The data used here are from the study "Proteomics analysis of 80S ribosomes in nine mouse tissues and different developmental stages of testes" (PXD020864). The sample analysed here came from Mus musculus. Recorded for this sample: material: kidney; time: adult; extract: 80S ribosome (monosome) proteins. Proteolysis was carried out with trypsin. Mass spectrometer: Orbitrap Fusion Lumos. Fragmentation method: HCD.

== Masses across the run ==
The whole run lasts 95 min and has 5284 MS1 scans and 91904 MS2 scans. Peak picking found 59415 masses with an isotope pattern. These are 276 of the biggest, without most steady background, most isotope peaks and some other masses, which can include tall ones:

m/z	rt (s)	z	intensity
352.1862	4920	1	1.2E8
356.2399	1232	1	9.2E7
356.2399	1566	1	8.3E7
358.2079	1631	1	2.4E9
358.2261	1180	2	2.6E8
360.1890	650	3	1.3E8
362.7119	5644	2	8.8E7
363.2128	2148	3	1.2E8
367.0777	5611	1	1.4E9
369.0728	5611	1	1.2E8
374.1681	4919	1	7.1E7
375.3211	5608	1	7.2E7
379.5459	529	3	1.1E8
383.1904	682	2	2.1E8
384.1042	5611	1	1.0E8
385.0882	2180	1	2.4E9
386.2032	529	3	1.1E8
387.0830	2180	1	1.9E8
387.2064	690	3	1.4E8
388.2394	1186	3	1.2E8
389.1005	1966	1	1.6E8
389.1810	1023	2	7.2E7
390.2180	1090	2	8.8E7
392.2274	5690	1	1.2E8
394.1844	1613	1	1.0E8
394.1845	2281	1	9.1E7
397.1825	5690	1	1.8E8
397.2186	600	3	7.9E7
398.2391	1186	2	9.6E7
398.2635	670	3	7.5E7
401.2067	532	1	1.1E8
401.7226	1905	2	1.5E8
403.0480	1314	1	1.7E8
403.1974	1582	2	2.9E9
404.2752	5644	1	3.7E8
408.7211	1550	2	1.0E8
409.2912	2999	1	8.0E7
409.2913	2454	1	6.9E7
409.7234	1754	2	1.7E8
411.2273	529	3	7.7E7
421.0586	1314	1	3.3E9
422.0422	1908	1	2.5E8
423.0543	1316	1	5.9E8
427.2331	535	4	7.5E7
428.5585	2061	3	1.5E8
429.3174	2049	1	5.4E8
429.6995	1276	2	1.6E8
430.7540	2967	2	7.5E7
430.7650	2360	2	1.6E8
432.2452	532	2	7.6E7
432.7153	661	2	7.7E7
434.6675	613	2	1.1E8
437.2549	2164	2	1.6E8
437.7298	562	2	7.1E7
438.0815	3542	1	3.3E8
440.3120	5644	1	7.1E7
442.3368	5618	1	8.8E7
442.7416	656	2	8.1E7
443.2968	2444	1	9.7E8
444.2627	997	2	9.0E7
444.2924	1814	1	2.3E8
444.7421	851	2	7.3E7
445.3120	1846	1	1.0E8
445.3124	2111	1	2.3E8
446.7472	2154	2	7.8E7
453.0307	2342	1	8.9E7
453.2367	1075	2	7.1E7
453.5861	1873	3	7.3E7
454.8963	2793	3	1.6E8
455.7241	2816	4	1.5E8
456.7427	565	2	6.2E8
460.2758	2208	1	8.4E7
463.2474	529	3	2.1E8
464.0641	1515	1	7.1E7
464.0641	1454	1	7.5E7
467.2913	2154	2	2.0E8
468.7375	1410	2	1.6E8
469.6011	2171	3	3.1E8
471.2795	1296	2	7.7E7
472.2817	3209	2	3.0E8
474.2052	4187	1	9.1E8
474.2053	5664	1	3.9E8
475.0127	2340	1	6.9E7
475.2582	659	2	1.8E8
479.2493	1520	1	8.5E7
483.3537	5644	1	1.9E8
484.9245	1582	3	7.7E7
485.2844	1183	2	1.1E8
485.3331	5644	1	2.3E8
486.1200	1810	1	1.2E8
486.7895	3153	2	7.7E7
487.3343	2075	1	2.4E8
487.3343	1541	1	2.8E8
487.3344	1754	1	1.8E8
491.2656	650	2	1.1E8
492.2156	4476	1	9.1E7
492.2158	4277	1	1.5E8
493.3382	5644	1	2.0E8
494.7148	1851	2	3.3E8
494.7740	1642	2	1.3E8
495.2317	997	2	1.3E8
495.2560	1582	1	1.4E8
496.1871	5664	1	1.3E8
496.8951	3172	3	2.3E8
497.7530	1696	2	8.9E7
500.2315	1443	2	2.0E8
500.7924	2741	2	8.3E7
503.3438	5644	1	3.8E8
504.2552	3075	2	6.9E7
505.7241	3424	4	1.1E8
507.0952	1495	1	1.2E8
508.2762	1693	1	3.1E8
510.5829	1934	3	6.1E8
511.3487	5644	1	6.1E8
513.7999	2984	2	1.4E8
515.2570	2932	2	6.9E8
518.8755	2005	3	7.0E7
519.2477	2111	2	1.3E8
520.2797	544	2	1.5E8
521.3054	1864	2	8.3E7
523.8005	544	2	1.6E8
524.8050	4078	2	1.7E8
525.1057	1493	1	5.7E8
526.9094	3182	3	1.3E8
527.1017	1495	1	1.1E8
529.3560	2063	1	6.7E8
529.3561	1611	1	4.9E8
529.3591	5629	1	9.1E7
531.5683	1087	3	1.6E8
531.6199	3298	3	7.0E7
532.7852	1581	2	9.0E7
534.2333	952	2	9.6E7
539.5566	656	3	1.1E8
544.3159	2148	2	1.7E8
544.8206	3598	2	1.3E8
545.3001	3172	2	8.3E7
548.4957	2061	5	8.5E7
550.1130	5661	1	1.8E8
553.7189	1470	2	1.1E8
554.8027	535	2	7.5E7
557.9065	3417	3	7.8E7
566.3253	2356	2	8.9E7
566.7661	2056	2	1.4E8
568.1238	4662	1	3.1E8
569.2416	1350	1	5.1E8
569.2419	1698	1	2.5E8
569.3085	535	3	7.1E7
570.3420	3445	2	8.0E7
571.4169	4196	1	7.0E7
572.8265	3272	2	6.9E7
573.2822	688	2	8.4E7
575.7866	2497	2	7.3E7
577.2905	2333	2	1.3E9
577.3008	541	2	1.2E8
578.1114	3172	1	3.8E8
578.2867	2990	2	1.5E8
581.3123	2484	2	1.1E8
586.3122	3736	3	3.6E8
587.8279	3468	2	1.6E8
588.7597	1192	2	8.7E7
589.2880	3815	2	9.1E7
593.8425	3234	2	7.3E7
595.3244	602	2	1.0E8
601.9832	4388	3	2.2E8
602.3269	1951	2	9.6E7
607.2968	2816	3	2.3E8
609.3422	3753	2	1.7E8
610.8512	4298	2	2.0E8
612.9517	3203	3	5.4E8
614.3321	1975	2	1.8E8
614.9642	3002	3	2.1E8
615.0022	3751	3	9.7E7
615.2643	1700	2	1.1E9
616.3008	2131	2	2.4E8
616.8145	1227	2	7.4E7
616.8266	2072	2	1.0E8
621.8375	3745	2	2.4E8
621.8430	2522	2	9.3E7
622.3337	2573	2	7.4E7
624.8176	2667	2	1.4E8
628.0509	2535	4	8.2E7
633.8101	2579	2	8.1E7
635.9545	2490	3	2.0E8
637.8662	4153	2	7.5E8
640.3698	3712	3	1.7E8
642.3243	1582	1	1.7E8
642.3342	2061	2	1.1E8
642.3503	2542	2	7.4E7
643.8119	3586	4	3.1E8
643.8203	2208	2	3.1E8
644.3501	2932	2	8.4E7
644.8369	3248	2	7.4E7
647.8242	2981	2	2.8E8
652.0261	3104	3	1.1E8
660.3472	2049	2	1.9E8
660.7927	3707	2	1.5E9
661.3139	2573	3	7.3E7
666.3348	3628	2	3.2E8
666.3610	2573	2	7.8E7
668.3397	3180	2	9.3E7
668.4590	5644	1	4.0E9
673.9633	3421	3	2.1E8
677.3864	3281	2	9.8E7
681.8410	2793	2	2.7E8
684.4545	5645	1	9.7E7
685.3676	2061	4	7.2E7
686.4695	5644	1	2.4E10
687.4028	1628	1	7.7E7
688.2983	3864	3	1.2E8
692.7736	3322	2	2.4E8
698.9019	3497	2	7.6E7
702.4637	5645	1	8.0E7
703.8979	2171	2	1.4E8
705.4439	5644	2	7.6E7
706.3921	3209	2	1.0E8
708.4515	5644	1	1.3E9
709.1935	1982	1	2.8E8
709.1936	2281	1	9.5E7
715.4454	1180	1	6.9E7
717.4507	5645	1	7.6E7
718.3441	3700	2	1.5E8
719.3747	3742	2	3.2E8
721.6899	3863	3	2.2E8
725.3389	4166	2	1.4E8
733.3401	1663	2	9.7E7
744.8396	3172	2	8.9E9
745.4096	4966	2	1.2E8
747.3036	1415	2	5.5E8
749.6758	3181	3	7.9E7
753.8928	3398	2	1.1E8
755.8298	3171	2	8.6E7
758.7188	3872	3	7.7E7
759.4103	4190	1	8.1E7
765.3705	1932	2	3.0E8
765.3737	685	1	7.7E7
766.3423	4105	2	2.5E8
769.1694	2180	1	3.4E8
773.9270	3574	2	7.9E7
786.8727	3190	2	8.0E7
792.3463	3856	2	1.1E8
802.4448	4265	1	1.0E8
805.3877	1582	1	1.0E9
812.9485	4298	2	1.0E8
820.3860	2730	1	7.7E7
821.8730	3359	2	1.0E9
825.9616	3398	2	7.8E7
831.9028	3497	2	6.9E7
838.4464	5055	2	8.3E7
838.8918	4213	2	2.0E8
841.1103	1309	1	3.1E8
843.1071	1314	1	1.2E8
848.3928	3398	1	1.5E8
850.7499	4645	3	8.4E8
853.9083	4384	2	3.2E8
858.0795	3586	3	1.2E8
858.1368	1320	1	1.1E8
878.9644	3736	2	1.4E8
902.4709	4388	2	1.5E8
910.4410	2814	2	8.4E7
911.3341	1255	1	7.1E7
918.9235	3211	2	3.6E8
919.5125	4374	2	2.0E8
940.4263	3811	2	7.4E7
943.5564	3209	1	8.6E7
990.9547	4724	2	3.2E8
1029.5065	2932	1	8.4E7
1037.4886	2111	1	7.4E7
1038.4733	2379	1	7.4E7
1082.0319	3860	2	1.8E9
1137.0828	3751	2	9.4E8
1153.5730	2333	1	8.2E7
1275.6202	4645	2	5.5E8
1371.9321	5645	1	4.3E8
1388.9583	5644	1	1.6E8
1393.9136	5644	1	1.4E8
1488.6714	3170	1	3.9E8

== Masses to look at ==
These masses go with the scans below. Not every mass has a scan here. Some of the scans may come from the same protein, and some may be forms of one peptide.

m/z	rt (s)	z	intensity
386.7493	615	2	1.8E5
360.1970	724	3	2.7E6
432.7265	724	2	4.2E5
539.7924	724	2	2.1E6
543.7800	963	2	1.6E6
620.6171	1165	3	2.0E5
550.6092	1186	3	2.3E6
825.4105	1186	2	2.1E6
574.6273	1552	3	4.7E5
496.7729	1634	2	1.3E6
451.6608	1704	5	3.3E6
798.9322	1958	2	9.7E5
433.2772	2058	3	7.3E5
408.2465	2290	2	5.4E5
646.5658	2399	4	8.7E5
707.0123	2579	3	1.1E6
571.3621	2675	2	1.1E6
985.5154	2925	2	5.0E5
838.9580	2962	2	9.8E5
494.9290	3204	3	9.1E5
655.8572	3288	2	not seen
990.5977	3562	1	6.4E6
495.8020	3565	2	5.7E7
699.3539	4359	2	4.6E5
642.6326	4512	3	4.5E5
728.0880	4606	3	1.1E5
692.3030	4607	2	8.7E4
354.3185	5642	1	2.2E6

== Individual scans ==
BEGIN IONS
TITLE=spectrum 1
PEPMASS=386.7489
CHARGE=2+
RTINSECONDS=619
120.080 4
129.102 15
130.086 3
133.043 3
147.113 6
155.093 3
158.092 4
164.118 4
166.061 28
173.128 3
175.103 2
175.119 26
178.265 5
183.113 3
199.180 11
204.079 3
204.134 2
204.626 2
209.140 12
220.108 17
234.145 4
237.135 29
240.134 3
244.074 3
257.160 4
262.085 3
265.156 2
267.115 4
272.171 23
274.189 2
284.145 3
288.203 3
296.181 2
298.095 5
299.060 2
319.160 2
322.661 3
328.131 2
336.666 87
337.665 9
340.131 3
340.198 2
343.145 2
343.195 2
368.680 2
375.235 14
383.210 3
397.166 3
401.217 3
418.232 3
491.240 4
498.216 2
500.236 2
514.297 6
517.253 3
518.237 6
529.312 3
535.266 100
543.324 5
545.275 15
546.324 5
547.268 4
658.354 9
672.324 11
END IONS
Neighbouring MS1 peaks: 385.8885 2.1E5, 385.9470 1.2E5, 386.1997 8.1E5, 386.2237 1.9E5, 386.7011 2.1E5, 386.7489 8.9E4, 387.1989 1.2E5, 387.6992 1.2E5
Suggested sequence: LIKVDGK
Certainty: good
Protein: a variant or close relative of Small ribosomal subunit protein eS4 (Rps4x, P62702)
Assignments: 129.102 y1-H2O, 130.086 y1-NH3, 147.113 y1, 199.180 a2, 204.134 y2, 265.156 y5-NH3(2+), 319.160 y3, 418.232 y4, 546.324 y5

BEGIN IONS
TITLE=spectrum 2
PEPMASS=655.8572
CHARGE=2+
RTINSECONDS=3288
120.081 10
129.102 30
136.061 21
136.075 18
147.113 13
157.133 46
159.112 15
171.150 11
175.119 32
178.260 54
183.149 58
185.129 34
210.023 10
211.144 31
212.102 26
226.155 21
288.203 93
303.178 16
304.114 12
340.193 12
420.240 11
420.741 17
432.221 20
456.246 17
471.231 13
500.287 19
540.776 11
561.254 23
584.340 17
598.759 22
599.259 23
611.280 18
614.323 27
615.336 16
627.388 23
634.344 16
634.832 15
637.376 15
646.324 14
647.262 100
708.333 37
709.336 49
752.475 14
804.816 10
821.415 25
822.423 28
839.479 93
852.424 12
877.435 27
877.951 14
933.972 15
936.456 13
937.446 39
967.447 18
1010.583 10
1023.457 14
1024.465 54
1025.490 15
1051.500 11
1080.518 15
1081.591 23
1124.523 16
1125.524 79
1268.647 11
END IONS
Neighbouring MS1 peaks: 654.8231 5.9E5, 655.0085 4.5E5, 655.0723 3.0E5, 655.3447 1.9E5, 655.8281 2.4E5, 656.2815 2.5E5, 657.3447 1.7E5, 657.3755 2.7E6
Suggested sequence: not identified
Seems to contain ions of: ALTSDIFEEQR/2 at m/z 654.83, with 175.119 y1, 185.129 b2, 303.178 y2, 432.221 y3, 708.333 y5, 821.415 y6, 877.435 b8, 1124.523 y9

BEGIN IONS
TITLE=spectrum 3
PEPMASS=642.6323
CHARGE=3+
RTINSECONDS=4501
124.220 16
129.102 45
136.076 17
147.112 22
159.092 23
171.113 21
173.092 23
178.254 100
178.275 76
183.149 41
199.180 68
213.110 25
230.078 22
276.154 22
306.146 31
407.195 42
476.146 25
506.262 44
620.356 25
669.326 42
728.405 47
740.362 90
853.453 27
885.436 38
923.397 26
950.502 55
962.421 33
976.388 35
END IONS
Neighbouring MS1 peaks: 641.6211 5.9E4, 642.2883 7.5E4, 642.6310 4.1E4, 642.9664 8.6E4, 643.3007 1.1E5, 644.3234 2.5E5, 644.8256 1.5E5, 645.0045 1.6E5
Suggested sequence: none found

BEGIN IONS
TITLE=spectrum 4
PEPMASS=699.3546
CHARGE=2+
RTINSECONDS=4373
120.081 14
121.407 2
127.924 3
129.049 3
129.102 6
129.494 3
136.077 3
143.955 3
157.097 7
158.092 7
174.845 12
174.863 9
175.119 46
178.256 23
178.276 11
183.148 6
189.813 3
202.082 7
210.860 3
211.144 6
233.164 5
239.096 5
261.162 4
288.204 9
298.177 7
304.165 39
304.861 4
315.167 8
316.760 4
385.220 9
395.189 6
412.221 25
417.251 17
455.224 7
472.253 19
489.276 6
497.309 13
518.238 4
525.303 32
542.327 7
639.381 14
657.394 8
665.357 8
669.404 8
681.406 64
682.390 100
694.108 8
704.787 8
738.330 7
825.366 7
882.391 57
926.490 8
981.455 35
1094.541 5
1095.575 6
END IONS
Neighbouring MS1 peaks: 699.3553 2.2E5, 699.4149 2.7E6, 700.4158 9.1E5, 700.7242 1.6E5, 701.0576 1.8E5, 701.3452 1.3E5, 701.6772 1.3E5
Suggested sequence: (+43.01)-LFIVGSNSSSSTR
Certainty: good
Protein: Glutamate--cysteine ligase regulatory subunit (Gclm, O09172)
Assignments: 120.081 immonium F, 129.102 a1, 157.097 b1, 158.092 y1-NH3, 175.119 y1, 304.165 b2, 417.251 b3, 738.330 y7, 825.366 y8, 882.391 y9, 981.455 y10, 1094.541 y11

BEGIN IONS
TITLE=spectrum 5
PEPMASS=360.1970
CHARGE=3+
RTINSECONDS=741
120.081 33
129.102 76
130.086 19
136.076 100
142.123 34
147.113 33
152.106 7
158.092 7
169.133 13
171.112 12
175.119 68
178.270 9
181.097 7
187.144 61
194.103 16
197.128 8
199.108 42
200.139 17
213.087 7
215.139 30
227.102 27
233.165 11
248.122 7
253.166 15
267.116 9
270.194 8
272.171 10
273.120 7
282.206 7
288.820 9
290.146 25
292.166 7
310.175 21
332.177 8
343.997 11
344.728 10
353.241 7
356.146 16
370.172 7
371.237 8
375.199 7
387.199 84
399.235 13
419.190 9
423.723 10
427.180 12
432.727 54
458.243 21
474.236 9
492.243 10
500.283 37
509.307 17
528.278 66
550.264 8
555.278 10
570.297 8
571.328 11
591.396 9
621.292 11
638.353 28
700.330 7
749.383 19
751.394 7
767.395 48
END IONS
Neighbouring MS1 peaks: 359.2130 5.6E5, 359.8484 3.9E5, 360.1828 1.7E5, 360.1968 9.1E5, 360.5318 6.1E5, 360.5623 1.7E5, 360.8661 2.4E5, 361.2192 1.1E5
Suggested sequence: ITPEEAKYK
Certainty: firm
Protein: Small ribosomal subunit protein eS4 (Rps4x, P62702)
Assignments: 129.102 y1-H2O, 130.086 y1-NH3, 136.076 immonium Y, 147.113 y1, 187.144 a2, 197.128 b2-H2O, 215.139 b2, 288.820 y7(3+), 292.166 y2-H2O, 310.175 y2, 356.146 internal PEE, 375.199 y6-H2O(2+), 423.723 y7-H2O(2+), 427.180 internal PEEA, 432.727 y7(2+), 492.243 internal EAKY, 509.307 y4, 555.278 internal PEEAK, 638.353 y5, 749.383 y6-H2O, 751.394 b7-H2O, 767.395 y6

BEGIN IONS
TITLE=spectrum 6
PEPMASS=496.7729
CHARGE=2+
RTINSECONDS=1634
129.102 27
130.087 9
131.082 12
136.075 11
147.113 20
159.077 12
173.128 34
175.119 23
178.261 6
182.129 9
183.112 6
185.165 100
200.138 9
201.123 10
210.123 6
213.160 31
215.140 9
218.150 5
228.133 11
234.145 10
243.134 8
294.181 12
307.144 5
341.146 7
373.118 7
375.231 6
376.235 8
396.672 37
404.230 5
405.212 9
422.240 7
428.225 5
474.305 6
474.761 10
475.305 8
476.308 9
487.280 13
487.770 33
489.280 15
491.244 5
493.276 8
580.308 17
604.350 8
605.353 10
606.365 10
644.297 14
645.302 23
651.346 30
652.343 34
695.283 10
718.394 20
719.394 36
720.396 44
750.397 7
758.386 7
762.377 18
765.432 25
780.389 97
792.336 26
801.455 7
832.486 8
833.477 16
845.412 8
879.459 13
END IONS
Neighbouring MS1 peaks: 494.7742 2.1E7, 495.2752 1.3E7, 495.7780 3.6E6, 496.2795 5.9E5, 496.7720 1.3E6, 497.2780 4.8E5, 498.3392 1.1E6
Suggested sequence: LVEASAQFK
Certainty: firm
Protein: Solute carrier family 12 member 1 (Slc12a1, P55014)
Assignments: 129.102 y1-H2O, 130.087 y1-NH3, 147.113 y1, 185.165 a2, 213.160 b2, 294.181 y2, 404.230 y3-H2O, 405.212 y3-NH3, 422.240 y3, 487.770 p-H2O(2+), 493.276 y4, 580.308 y5, 651.346 y6, 762.377 y7-H2O, 780.389 y7, 879.459 y8

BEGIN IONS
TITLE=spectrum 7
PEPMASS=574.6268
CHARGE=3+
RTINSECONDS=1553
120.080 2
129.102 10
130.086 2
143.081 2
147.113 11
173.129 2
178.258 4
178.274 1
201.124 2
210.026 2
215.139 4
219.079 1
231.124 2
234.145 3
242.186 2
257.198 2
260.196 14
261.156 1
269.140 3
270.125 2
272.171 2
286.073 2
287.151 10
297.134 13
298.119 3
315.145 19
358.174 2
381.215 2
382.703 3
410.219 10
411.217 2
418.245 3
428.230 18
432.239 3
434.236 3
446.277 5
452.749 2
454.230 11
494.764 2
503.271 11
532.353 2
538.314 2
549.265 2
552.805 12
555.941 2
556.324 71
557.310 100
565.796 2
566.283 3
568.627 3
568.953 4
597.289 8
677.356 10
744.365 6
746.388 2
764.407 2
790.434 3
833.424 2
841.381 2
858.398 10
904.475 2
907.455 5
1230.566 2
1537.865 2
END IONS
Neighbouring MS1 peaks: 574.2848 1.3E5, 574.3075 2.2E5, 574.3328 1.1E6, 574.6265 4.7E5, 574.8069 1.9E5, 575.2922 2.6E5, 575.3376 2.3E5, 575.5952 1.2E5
Suggested sequence: no confident match
Seems to contain ions of: KKHPDASVNFSEFSK/3 at m/z 574.29, with 147.113 y1, 234.145 y2, 257.198 b2, 381.215 y3, 597.289 y5, 764.407 b7, 858.398 y7, 1230.566 y11

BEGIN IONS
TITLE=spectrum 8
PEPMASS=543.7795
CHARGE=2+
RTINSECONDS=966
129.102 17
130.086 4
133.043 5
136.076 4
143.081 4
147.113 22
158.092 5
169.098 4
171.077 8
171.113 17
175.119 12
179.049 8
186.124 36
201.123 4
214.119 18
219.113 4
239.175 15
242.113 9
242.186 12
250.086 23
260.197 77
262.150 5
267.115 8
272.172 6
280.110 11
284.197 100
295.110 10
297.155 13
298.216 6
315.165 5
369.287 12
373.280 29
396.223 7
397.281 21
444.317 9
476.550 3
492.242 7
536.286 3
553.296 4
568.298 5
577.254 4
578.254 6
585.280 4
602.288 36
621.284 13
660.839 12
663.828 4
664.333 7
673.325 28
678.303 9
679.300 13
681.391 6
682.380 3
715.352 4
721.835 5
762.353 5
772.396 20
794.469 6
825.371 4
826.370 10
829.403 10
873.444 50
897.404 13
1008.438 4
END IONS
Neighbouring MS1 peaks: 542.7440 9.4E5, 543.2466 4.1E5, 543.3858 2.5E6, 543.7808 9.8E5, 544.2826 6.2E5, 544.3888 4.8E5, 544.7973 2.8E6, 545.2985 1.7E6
Suggested sequence: NVTVAPGSADR
Certainty: firm
Protein: Solute carrier family 12 member 1 (Slc12a1, P55014)
Assignments: 158.092 y1-NH3, 175.119 y1, 186.124 a2, 214.119 b2, 242.113 internal PGS, 297.155 b3-H2O, 315.165 b3, 396.223 b4-H2O, 602.288 y6, 673.325 y7, 772.396 y8, 873.444 y9

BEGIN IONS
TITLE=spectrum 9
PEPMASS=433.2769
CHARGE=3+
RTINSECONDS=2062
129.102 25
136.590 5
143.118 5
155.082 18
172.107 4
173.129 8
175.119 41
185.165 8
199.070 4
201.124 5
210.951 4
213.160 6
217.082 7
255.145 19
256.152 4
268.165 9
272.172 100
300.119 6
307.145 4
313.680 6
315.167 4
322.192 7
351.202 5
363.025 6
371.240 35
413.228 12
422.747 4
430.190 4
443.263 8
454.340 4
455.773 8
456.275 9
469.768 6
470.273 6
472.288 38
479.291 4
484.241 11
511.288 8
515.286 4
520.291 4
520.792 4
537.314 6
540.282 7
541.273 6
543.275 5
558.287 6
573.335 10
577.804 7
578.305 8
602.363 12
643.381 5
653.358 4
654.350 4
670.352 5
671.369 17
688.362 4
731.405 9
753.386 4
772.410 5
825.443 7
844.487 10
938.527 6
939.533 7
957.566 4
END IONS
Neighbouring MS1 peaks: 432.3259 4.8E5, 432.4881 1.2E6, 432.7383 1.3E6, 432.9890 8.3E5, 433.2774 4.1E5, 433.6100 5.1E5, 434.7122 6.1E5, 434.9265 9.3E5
Suggested sequence: KLVILEGELKR
Certainty: good
Protein: Tropomyosin alpha-4 chain (Tpm4, Q6IRU2)
Assignments: 175.119 y1, 422.747 y7(2+), 454.340 b4, 479.291 y8(2+), 602.363 y5, 731.405 y6, 844.487 y7, 957.566 y8

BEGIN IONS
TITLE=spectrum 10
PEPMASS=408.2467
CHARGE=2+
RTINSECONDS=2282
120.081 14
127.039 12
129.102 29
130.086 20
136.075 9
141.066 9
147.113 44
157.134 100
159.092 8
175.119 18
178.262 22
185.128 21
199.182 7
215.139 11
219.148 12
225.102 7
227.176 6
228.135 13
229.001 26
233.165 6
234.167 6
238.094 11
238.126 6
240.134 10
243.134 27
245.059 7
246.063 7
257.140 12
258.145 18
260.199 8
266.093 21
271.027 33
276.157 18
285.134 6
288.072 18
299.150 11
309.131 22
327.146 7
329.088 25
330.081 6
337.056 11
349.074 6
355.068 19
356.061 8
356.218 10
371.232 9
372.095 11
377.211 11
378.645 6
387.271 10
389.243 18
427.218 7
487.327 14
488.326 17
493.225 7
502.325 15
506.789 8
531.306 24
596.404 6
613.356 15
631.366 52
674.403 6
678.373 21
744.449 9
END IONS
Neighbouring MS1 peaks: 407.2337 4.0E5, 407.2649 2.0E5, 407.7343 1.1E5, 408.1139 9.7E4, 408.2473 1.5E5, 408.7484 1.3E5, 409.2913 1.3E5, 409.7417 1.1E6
Suggested sequence: AIELLEK
Certainty: good
Protein: Protein lin-7 homolog C (Lin7c, O88952) (or a close relative)
Assignments: 129.102 y1-H2O, 130.086 y1-NH3, 147.113 y1, 157.134 a2, 185.128 b2, 258.145 y2-H2O, 276.157 y2, 356.218 internal IEL, 371.232 y3-H2O, 389.243 y3, 502.325 y4, 613.356 y5-H2O, 631.366 y5, 744.449 y6

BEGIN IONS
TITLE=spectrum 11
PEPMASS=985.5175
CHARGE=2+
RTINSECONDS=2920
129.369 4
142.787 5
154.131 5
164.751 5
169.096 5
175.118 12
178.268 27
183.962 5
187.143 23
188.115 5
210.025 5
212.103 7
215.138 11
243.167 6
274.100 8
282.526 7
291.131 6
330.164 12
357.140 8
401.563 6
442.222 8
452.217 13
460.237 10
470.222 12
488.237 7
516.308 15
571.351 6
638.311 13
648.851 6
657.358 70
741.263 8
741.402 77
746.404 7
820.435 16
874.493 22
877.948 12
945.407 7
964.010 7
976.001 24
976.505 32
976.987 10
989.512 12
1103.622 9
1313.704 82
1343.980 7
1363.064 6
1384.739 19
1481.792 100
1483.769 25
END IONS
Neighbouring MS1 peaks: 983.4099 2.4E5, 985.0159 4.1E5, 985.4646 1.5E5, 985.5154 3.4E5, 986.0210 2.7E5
Suggested sequence: none found

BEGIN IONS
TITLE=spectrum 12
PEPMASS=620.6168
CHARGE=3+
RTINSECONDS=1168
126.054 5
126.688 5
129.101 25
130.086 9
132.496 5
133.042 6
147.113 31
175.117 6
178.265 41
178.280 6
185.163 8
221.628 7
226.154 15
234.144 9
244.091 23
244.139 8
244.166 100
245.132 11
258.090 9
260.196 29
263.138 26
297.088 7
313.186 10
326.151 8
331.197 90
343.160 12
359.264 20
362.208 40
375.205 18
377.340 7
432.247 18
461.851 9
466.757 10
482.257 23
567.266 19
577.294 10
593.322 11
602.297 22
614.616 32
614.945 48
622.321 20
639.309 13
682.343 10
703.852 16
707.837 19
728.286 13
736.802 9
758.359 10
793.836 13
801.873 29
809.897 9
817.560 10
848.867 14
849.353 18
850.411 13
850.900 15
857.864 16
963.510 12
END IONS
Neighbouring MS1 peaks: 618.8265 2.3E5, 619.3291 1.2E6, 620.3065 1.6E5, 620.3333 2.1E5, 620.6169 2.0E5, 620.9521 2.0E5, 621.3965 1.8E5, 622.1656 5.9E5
Suggested sequence: C(+57.02)PSTHSEELRDC(+57.02)IQK
Certainty: firm
Protein: Glutamate--cysteine ligase regulatory subunit (Gclm, O09172)
Assignments: 129.101 y1-H2O, 130.086 y1-NH3, 133.042 a1, 147.113 y1, 258.090 b2, 466.757 y7(2+), 614.616 p-H2O(3+), 614.945 p-NH3(3+), 639.309 y10(2+), 707.837 y11(2+), 728.286 b12-NH3(2+), 736.802 b12(2+), 758.359 y12(2+), 801.873 y13(2+), 848.867 b14-NH3(2+), 850.411 y14(2+)

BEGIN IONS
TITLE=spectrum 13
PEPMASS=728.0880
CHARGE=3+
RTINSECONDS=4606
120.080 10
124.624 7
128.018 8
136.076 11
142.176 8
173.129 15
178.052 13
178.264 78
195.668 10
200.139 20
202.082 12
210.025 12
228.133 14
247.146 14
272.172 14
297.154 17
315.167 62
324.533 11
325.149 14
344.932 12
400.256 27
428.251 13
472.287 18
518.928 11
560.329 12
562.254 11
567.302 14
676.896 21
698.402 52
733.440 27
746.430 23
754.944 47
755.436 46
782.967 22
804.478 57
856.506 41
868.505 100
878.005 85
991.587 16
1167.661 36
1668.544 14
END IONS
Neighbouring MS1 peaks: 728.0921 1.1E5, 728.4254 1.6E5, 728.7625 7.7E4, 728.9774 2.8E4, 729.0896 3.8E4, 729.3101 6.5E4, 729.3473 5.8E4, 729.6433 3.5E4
Suggested sequence: LSNIFVIGK(+43.01)GNKPWISLPR
Certainty: fair
Protein: Small ribosomal subunit protein eS4 (Rps4x, P62702), if the peptide is right
Assignments: 120.080 immonium F, 173.129 a2, 202.082 internal SN, 228.133 y4-NH3(2+), 247.146 internal FV, 272.172 y2, 297.154 b3-H2O, 315.167 b3, 400.256 a4, 428.251 b4, 472.287 y4, 698.402 y12(2+), 746.430 y13-NH3(2+), 754.944 y13(2+), 804.478 y14(2+), 868.505 y7, 878.005 y15(2+), 991.587 y17(2+), 1167.661 y10

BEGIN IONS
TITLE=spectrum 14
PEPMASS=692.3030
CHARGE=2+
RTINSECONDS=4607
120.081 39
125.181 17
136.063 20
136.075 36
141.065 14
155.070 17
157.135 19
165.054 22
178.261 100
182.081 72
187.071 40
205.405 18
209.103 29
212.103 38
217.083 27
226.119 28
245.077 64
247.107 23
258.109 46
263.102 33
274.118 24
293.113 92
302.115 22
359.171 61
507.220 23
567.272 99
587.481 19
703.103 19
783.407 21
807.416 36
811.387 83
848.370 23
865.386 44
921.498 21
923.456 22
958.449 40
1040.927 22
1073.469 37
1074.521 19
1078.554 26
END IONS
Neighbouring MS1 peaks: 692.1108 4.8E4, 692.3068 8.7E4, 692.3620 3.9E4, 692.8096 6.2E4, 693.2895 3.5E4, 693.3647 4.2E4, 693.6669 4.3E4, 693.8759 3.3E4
Suggested sequence: AHPNFPFFDEY
Certainty: firm
Protein: Aldo-keto reductase family 1 member C18 (Akr1c18, Q8K023)
Assignments: 120.081 immonium F, 136.075 immonium Y, 182.081 y1, 209.103 b2, 293.113 y2-H2O, 359.171 internal PNF, 507.220 internal PFFD, 567.272 b5, 811.387 b7, 958.449 b8, 1073.469 b9

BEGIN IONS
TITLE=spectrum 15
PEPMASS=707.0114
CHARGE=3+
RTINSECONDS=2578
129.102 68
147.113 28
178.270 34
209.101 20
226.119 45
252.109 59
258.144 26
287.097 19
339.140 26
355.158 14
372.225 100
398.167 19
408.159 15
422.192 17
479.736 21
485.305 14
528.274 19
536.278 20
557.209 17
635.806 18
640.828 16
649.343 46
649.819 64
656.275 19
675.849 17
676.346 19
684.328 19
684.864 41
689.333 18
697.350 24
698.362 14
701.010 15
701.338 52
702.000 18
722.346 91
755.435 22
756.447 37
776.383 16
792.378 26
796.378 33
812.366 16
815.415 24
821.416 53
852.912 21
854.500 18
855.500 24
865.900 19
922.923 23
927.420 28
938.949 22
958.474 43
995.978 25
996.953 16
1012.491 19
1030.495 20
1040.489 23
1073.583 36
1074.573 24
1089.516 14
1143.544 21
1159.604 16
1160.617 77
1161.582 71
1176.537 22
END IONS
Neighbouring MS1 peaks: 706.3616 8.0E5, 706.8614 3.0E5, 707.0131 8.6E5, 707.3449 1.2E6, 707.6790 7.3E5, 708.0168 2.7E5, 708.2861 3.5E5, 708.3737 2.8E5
Suggested sequence: KDGNISSIQSMHVGEFNQK
Certainty: firm
Protein: Solute carrier family 12 member 1 (Slc12a1, P55014)
Assignments: 129.102 y1-H2O, 147.113 y1, 226.119 b2-H2O, 258.144 y2-NH3, 287.097 internal DGN, 398.167 b4-NH3, 479.736 y8(2+), 528.274 b5, 536.278 y4, 649.819 b12(2+), 684.328 b7-H2O, 701.010 p-H2O(3+), 701.338 p-NH3(3+), 722.346 y6, 792.378 b15(2+), 796.378 y14(2+), 815.415 b8, 821.416 y7, 852.912 y15(2+), 865.900 b16(2+), 922.923 b17(2+), 958.474 y8, 995.978 y18(2+), 1012.491 b10-H2O, 1089.516 y9, 1143.544 b11-H2O, 1176.537 y10

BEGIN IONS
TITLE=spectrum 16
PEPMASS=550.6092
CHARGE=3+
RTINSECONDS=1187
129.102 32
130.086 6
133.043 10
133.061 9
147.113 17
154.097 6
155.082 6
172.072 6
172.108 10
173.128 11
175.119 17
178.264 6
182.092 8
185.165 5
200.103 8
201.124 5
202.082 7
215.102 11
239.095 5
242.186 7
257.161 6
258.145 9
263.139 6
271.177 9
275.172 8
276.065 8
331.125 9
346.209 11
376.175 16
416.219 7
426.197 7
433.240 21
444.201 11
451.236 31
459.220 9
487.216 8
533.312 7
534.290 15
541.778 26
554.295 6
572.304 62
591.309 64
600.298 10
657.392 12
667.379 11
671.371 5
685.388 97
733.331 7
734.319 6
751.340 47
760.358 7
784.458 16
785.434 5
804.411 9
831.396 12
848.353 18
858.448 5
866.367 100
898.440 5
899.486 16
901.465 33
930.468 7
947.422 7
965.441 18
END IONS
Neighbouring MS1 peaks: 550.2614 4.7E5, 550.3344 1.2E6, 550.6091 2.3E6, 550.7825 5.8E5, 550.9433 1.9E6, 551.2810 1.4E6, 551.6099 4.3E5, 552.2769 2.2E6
Suggested sequence: LKSDGALVDC(+57.02)GTSAQK
Certainty: firm
Protein: Sepiapterin reductase (Spr, Q64105)
Assignments: 129.102 y1-H2O, 130.086 y1-NH3, 133.043 immonium C(cam), 147.113 y1, 172.108 internal AQ-CO, 200.103 internal AQ, 215.102 internal VD, 242.186 b2, 257.161 y2-H2O, 258.145 y2-NH3, 275.172 y2, 276.065 internal DC(+57.02), 331.125 internal SDGA, 346.209 y3, 376.175 y7(2+), 416.219 y4-NH3, 433.240 y4, 534.290 y5, 554.295 b6-H2O, 572.304 b6, 591.309 y6, 657.392 a7, 667.379 b7-H2O, 685.388 b7, 733.331 y7-H2O, 734.319 y7-NH3, 751.340 y7, 760.358 y15-NH3(2+), 784.458 b8, 848.353 y8-H2O, 866.367 y8, 899.486 b9, 947.422 y9-H2O, 965.441 y9

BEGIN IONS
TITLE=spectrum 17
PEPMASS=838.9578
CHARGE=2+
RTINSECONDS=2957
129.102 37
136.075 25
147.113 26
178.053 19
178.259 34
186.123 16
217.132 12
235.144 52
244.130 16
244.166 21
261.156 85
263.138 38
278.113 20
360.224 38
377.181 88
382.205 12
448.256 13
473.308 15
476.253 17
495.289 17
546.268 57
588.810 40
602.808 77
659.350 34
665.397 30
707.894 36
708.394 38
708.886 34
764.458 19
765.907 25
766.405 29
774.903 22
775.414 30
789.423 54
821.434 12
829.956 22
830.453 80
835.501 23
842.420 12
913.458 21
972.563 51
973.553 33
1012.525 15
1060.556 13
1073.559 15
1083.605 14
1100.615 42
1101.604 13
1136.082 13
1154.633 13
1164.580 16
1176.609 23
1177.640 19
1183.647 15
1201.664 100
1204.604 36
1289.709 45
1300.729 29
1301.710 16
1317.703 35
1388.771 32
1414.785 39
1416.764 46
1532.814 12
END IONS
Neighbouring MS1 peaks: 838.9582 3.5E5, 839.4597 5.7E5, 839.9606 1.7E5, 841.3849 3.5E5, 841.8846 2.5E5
Suggested sequence: not identified

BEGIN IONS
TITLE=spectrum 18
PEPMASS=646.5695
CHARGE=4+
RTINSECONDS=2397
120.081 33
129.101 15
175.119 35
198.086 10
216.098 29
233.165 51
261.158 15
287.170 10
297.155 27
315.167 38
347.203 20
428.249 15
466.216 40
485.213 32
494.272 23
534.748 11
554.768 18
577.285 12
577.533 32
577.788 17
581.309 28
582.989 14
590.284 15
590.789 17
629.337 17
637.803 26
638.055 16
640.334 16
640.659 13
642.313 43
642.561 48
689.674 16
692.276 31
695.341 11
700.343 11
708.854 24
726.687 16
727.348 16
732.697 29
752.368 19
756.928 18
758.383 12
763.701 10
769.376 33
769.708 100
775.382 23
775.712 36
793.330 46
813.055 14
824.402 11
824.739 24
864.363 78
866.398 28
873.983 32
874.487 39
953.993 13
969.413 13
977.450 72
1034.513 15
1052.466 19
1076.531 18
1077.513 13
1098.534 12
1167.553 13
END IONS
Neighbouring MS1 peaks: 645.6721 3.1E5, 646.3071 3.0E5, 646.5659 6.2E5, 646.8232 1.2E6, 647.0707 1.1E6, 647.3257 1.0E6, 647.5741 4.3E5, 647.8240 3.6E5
Suggested sequence: (+43.01)-ERHPGSFDVVHVKDANGNSFATR
Certainty: tentative
Protein: Small ribosomal subunit protein eS4 (Rps4x, P62702), if the peptide is right
Assignments: 120.081 immonium F, 175.119 y1, 315.167 internal KDA, 347.203 y3, 466.216 b3, 485.213 b8(2+), 494.272 y4, 534.748 b9(2+), 577.285 y16(3+), 581.309 y5, 590.789 y11(2+), 640.334 y12(2+), 642.313 p-NH3(4+), 642.561 p-NH3(4+) 13C, 695.341 y6, 700.343 y13-NH3(2+), 708.854 y13(2+), 752.368 y7, 758.383 y14(2+), 866.398 y8, 969.413 b8, 1052.466 y10, 1167.553 b10

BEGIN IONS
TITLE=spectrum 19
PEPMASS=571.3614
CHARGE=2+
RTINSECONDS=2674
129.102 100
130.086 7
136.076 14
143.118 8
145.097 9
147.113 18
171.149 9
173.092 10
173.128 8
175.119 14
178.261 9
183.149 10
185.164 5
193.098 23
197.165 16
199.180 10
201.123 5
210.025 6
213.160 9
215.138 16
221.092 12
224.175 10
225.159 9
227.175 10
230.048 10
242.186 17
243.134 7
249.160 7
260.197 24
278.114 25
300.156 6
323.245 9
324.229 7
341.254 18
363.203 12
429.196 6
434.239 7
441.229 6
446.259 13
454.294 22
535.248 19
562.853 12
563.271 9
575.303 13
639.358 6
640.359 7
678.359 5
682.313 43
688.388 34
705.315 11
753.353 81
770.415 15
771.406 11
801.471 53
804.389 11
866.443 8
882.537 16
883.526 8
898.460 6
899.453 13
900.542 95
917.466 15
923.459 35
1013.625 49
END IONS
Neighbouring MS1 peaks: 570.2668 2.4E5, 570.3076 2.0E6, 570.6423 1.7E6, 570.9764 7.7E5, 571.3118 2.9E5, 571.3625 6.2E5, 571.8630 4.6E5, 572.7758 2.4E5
Against scan 9, the neutral mass is about 156.10 Da lighter. Shifted by that mass: that scan's y5 to 446.259 (y4 here), y6 to 575.303 (y5 here), y7 to 688.388 (y6 here), y8 to 801.471 (y7 here).
Suggested sequence: KLVILEGELK
Certainty: firm
Protein: Tropomyosin alpha-4 chain (Tpm4, Q6IRU2)
Assignments: 129.102 y1-H2O, 130.086 y1-NH3, 147.113 y1, 224.175 b2-H2O, 225.159 b2-NH3, 242.186 b2, 260.197 y2, 300.156 internal LEG, 323.245 b3-H2O, 324.229 b3-NH3, 341.254 b3, 429.196 internal LEGE, 446.259 y4, 562.853 p-NH3(2+), 575.303 y5, 688.388 y6, 801.471 y7, 882.537 b8, 900.542 y8, 1013.625 y9
Probable co-eluting peptide: GYGIAFSSGER/2 at m/z 572.27, with 175.119 y1, 221.092 b2, 278.114 b3, 535.248 y5, 682.313 y6, 753.353 y7, 923.459 y9

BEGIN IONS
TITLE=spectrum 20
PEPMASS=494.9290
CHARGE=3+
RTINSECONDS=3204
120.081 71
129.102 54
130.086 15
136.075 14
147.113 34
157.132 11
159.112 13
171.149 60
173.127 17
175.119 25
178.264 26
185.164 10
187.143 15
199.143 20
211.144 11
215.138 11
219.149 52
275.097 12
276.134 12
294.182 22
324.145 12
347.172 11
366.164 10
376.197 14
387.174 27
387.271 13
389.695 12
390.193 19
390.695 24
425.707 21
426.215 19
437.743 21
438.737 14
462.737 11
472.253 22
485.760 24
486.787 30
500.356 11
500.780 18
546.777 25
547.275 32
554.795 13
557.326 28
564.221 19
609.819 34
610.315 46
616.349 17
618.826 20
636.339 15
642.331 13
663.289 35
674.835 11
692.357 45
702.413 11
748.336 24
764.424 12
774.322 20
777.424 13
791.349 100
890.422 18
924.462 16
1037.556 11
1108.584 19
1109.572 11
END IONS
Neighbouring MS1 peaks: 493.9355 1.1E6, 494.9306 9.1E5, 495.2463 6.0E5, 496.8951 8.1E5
Suggested sequence: VFQALC(+57.02)KDNIFK
Certainty: firm
Protein: Solute carrier family 12 member 1 (Slc12a1, P55014)
Assignments: 120.081 immonium F, 129.102 y1-H2O, 130.086 y1-NH3, 147.113 y1, 219.149 a2, 294.182 y2, 347.172 internal FQA, 462.737 y7(2+), 554.795 y9(2+), 609.819 y10-H2O(2+), 610.315 y10-NH3(2+), 618.826 y10(2+), 636.339 y5, 692.357 y11(2+), 764.424 y6, 924.462 y7, 1037.556 y8, 1108.584 y9

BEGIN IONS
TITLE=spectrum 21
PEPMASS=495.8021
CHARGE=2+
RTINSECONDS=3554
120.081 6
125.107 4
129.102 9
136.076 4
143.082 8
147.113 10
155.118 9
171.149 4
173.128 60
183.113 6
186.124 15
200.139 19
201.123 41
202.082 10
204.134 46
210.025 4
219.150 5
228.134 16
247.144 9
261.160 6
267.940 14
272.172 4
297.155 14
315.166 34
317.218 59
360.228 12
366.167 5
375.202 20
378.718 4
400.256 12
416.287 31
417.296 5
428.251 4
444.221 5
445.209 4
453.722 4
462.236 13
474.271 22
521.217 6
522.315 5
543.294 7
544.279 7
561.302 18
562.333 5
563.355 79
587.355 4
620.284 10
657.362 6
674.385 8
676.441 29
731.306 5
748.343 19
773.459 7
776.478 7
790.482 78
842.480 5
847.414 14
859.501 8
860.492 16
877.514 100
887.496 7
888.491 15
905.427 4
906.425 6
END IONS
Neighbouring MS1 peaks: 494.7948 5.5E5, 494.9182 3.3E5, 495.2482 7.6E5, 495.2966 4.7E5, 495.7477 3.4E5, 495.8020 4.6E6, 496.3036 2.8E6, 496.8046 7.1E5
Suggested sequence: LSNIFVIGK
Certainty: firm
Protein: Small ribosomal subunit protein eS4 (Rps4x, P62702)
Assignments: 120.081 immonium F, 129.102 y1-H2O, 147.113 y1, 173.128 a2, 183.113 b2-H2O, 186.124 y2-H2O, 200.139 internal NI-CO, 201.123 b2, 202.082 internal SN, 204.134 y2, 219.150 internal FV-CO, 228.134 internal NI, 247.144 internal FV, 261.160 internal IF, 297.155 b3-H2O, 315.166 b3, 317.218 y3, 360.228 internal IFV, 375.202 internal NIF, 400.256 a4, 416.287 y4, 428.251 b4, 462.236 internal SNIF, 474.271 internal NIFV, 563.355 y5, 657.362 b6-NH3, 674.385 b6, 676.441 y6, 773.459 y7-NH3, 790.482 y7, 859.501 y8-H2O, 860.492 y8-NH3, 877.514 y8

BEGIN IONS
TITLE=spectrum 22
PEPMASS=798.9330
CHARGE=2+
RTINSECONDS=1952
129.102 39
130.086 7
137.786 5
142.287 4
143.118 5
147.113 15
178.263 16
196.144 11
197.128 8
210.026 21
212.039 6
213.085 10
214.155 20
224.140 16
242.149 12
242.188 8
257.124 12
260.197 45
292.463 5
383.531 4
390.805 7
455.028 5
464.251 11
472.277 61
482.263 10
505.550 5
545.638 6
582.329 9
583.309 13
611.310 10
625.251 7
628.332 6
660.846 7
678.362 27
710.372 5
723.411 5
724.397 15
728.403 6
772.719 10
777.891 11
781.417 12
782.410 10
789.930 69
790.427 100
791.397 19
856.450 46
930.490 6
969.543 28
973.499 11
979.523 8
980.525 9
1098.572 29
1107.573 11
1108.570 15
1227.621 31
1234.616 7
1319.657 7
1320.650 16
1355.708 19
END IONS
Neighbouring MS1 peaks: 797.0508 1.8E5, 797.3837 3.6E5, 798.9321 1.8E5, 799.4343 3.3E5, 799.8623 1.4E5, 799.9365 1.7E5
Suggested sequence: QLKEELGAQQPDLK
Certainty: firm
Protein: Sepiapterin reductase (Spr, Q64105)
Assignments: 129.102 y1-H2O, 130.086 y1-NH3, 147.113 y1, 213.085 internal PD, 214.155 a2, 224.140 b2-H2O, 242.149 b2, 242.188 y2-H2O, 257.124 internal QQ, 260.197 y2, 472.277 y4, 482.263 b4-NH3, 582.329 y5-H2O, 583.309 y5-NH3, 611.310 b5-NH3, 628.332 b5, 678.362 y12(2+), 710.372 y6-H2O, 723.411 b6-H2O, 724.397 b6-NH3, 728.403 y6, 781.417 b7-NH3, 782.410 y7-NH3, 789.930 p-H2O(2+), 790.427 p-NH3(2+), 856.450 y8, 969.543 y9, 979.523 b9-H2O, 980.525 b9-H2O 13C, 1098.572 y10, 1107.573 b10-H2O, 1108.570 b10-NH3, 1227.621 y11, 1319.657 b12-H2O, 1320.650 b12-NH3, 1355.708 y12

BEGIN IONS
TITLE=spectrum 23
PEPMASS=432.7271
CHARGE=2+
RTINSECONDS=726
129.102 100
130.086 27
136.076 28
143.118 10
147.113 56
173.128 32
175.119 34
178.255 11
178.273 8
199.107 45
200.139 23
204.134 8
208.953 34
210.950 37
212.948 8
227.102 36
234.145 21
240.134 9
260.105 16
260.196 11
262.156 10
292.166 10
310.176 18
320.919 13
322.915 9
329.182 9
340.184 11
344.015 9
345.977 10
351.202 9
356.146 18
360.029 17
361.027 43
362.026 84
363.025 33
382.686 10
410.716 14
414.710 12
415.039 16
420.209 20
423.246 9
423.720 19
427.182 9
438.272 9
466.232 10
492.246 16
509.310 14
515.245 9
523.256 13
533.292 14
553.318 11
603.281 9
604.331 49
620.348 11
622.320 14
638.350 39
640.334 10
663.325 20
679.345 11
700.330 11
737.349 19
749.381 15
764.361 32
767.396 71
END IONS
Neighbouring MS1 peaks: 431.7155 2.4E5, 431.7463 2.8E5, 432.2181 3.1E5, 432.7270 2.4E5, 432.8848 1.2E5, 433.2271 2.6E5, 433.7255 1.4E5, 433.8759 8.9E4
Against scan 5, the neutral mass is about 214.13 Da lighter. The two peak together, so the shorter may have broken off the longer in the ion source. The peaks in common include that scan's y1, y2, y4, y5 and y6.
Suggested sequence: PEEAKYK
Certainty: firm
Protein: Small ribosomal subunit protein eS4 (Rps4x, P62702)
Assignments: 129.102 y1-H2O, 130.086 y1-NH3, 136.076 immonium Y, 147.113 y1, 199.107 a2, 227.102 b2, 292.166 y2-H2O, 310.176 y2, 329.182 internal EAK, 356.146 b3, 423.720 p-H2O(2+), 427.182 b4, 438.272 y3, 492.246 internal EAKY, 509.310 y4, 620.348 y5-H2O, 638.350 y5, 700.330 b6-H2O, 749.381 y6-H2O, 767.396 y6

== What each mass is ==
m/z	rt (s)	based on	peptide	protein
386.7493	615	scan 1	LIKVDGK	a variant or close relative of Rps4x
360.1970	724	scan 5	ITPEEAKYK	Rps4x
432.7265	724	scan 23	PEEAKYK	Rps4x
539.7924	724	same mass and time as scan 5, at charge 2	ITPEEAKYK	Rps4x
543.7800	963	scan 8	NVTVAPGSADR	Slc12a1
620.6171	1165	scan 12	C(+57.02)PSTHSEELRDC(+57.02)IQK	Gclm
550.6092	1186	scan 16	LKSDGALVDC(+57.02)GTSAQK	Spr
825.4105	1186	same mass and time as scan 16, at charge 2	LKSDGALVDC(+57.02)GTSAQK	Spr
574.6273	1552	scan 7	not assigned	-
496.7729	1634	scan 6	LVEASAQFK	Slc12a1
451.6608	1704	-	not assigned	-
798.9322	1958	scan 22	QLKEELGAQQPDLK	Spr
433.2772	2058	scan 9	KLVILEGELKR	Tpm4
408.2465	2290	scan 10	AIELLEK	Lin7c (or a close relative)
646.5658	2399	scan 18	(+43.01)-ERHPGSFDVVHVKDANGNSFATR (uncertain)	Rps4x, if the peptide is right
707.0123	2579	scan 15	KDGNISSIQSMHVGEFNQK	Slc12a1
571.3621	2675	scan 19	KLVILEGELK	Tpm4
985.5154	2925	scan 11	not assigned	-
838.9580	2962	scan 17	not assigned	-
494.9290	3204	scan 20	VFQALC(+57.02)KDNIFK	Slc12a1
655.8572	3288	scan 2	not assigned	-
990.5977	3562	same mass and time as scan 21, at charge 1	LSNIFVIGK	Rps4x
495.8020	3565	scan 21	LSNIFVIGK	Rps4x
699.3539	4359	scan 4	(+43.01)-LFIVGSNSSSSTR	Gclm
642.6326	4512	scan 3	not assigned	-
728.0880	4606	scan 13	LSNIFVIGK(+43.01)GNKPWISLPR (uncertain)	Rps4x, if the peptide is right
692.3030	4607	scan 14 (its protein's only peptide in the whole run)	AHPNFPFFDEY	Akr1c18 (rests on one peptide)
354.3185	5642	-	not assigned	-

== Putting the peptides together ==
- Scans 1, 5, 21 and 23: 4 peptides of Small ribosomal subunit protein eS4 (Rps4x, P62702) or of its close relatives. Scans 13 and 18 may belong here too.
- Scans 4 and 12: 2 peptides of Glutamate--cysteine ligase regulatory subunit (Gclm, O09172). These scans cover residues 35-49 and 95-107 of its 274 residues.
- Scans 6, 8, 15 and 20: 4 peptides of Solute carrier family 12 member 1 (Slc12a1, P55014). These scans cover residues 137-147, 514-525 and 872-899 of its 1095 residues.
- Scans 9 and 19: 2 peptides of Tropomyosin alpha-4 chain (Tpm4, Q6IRU2). These scans cover residues 132-142 of its 248 residues.
- Scans 16 and 22: 2 peptides of Sepiapterin reductase (Spr, Q64105). These scans cover residues 50-63 and 226-241 of its 261 residues.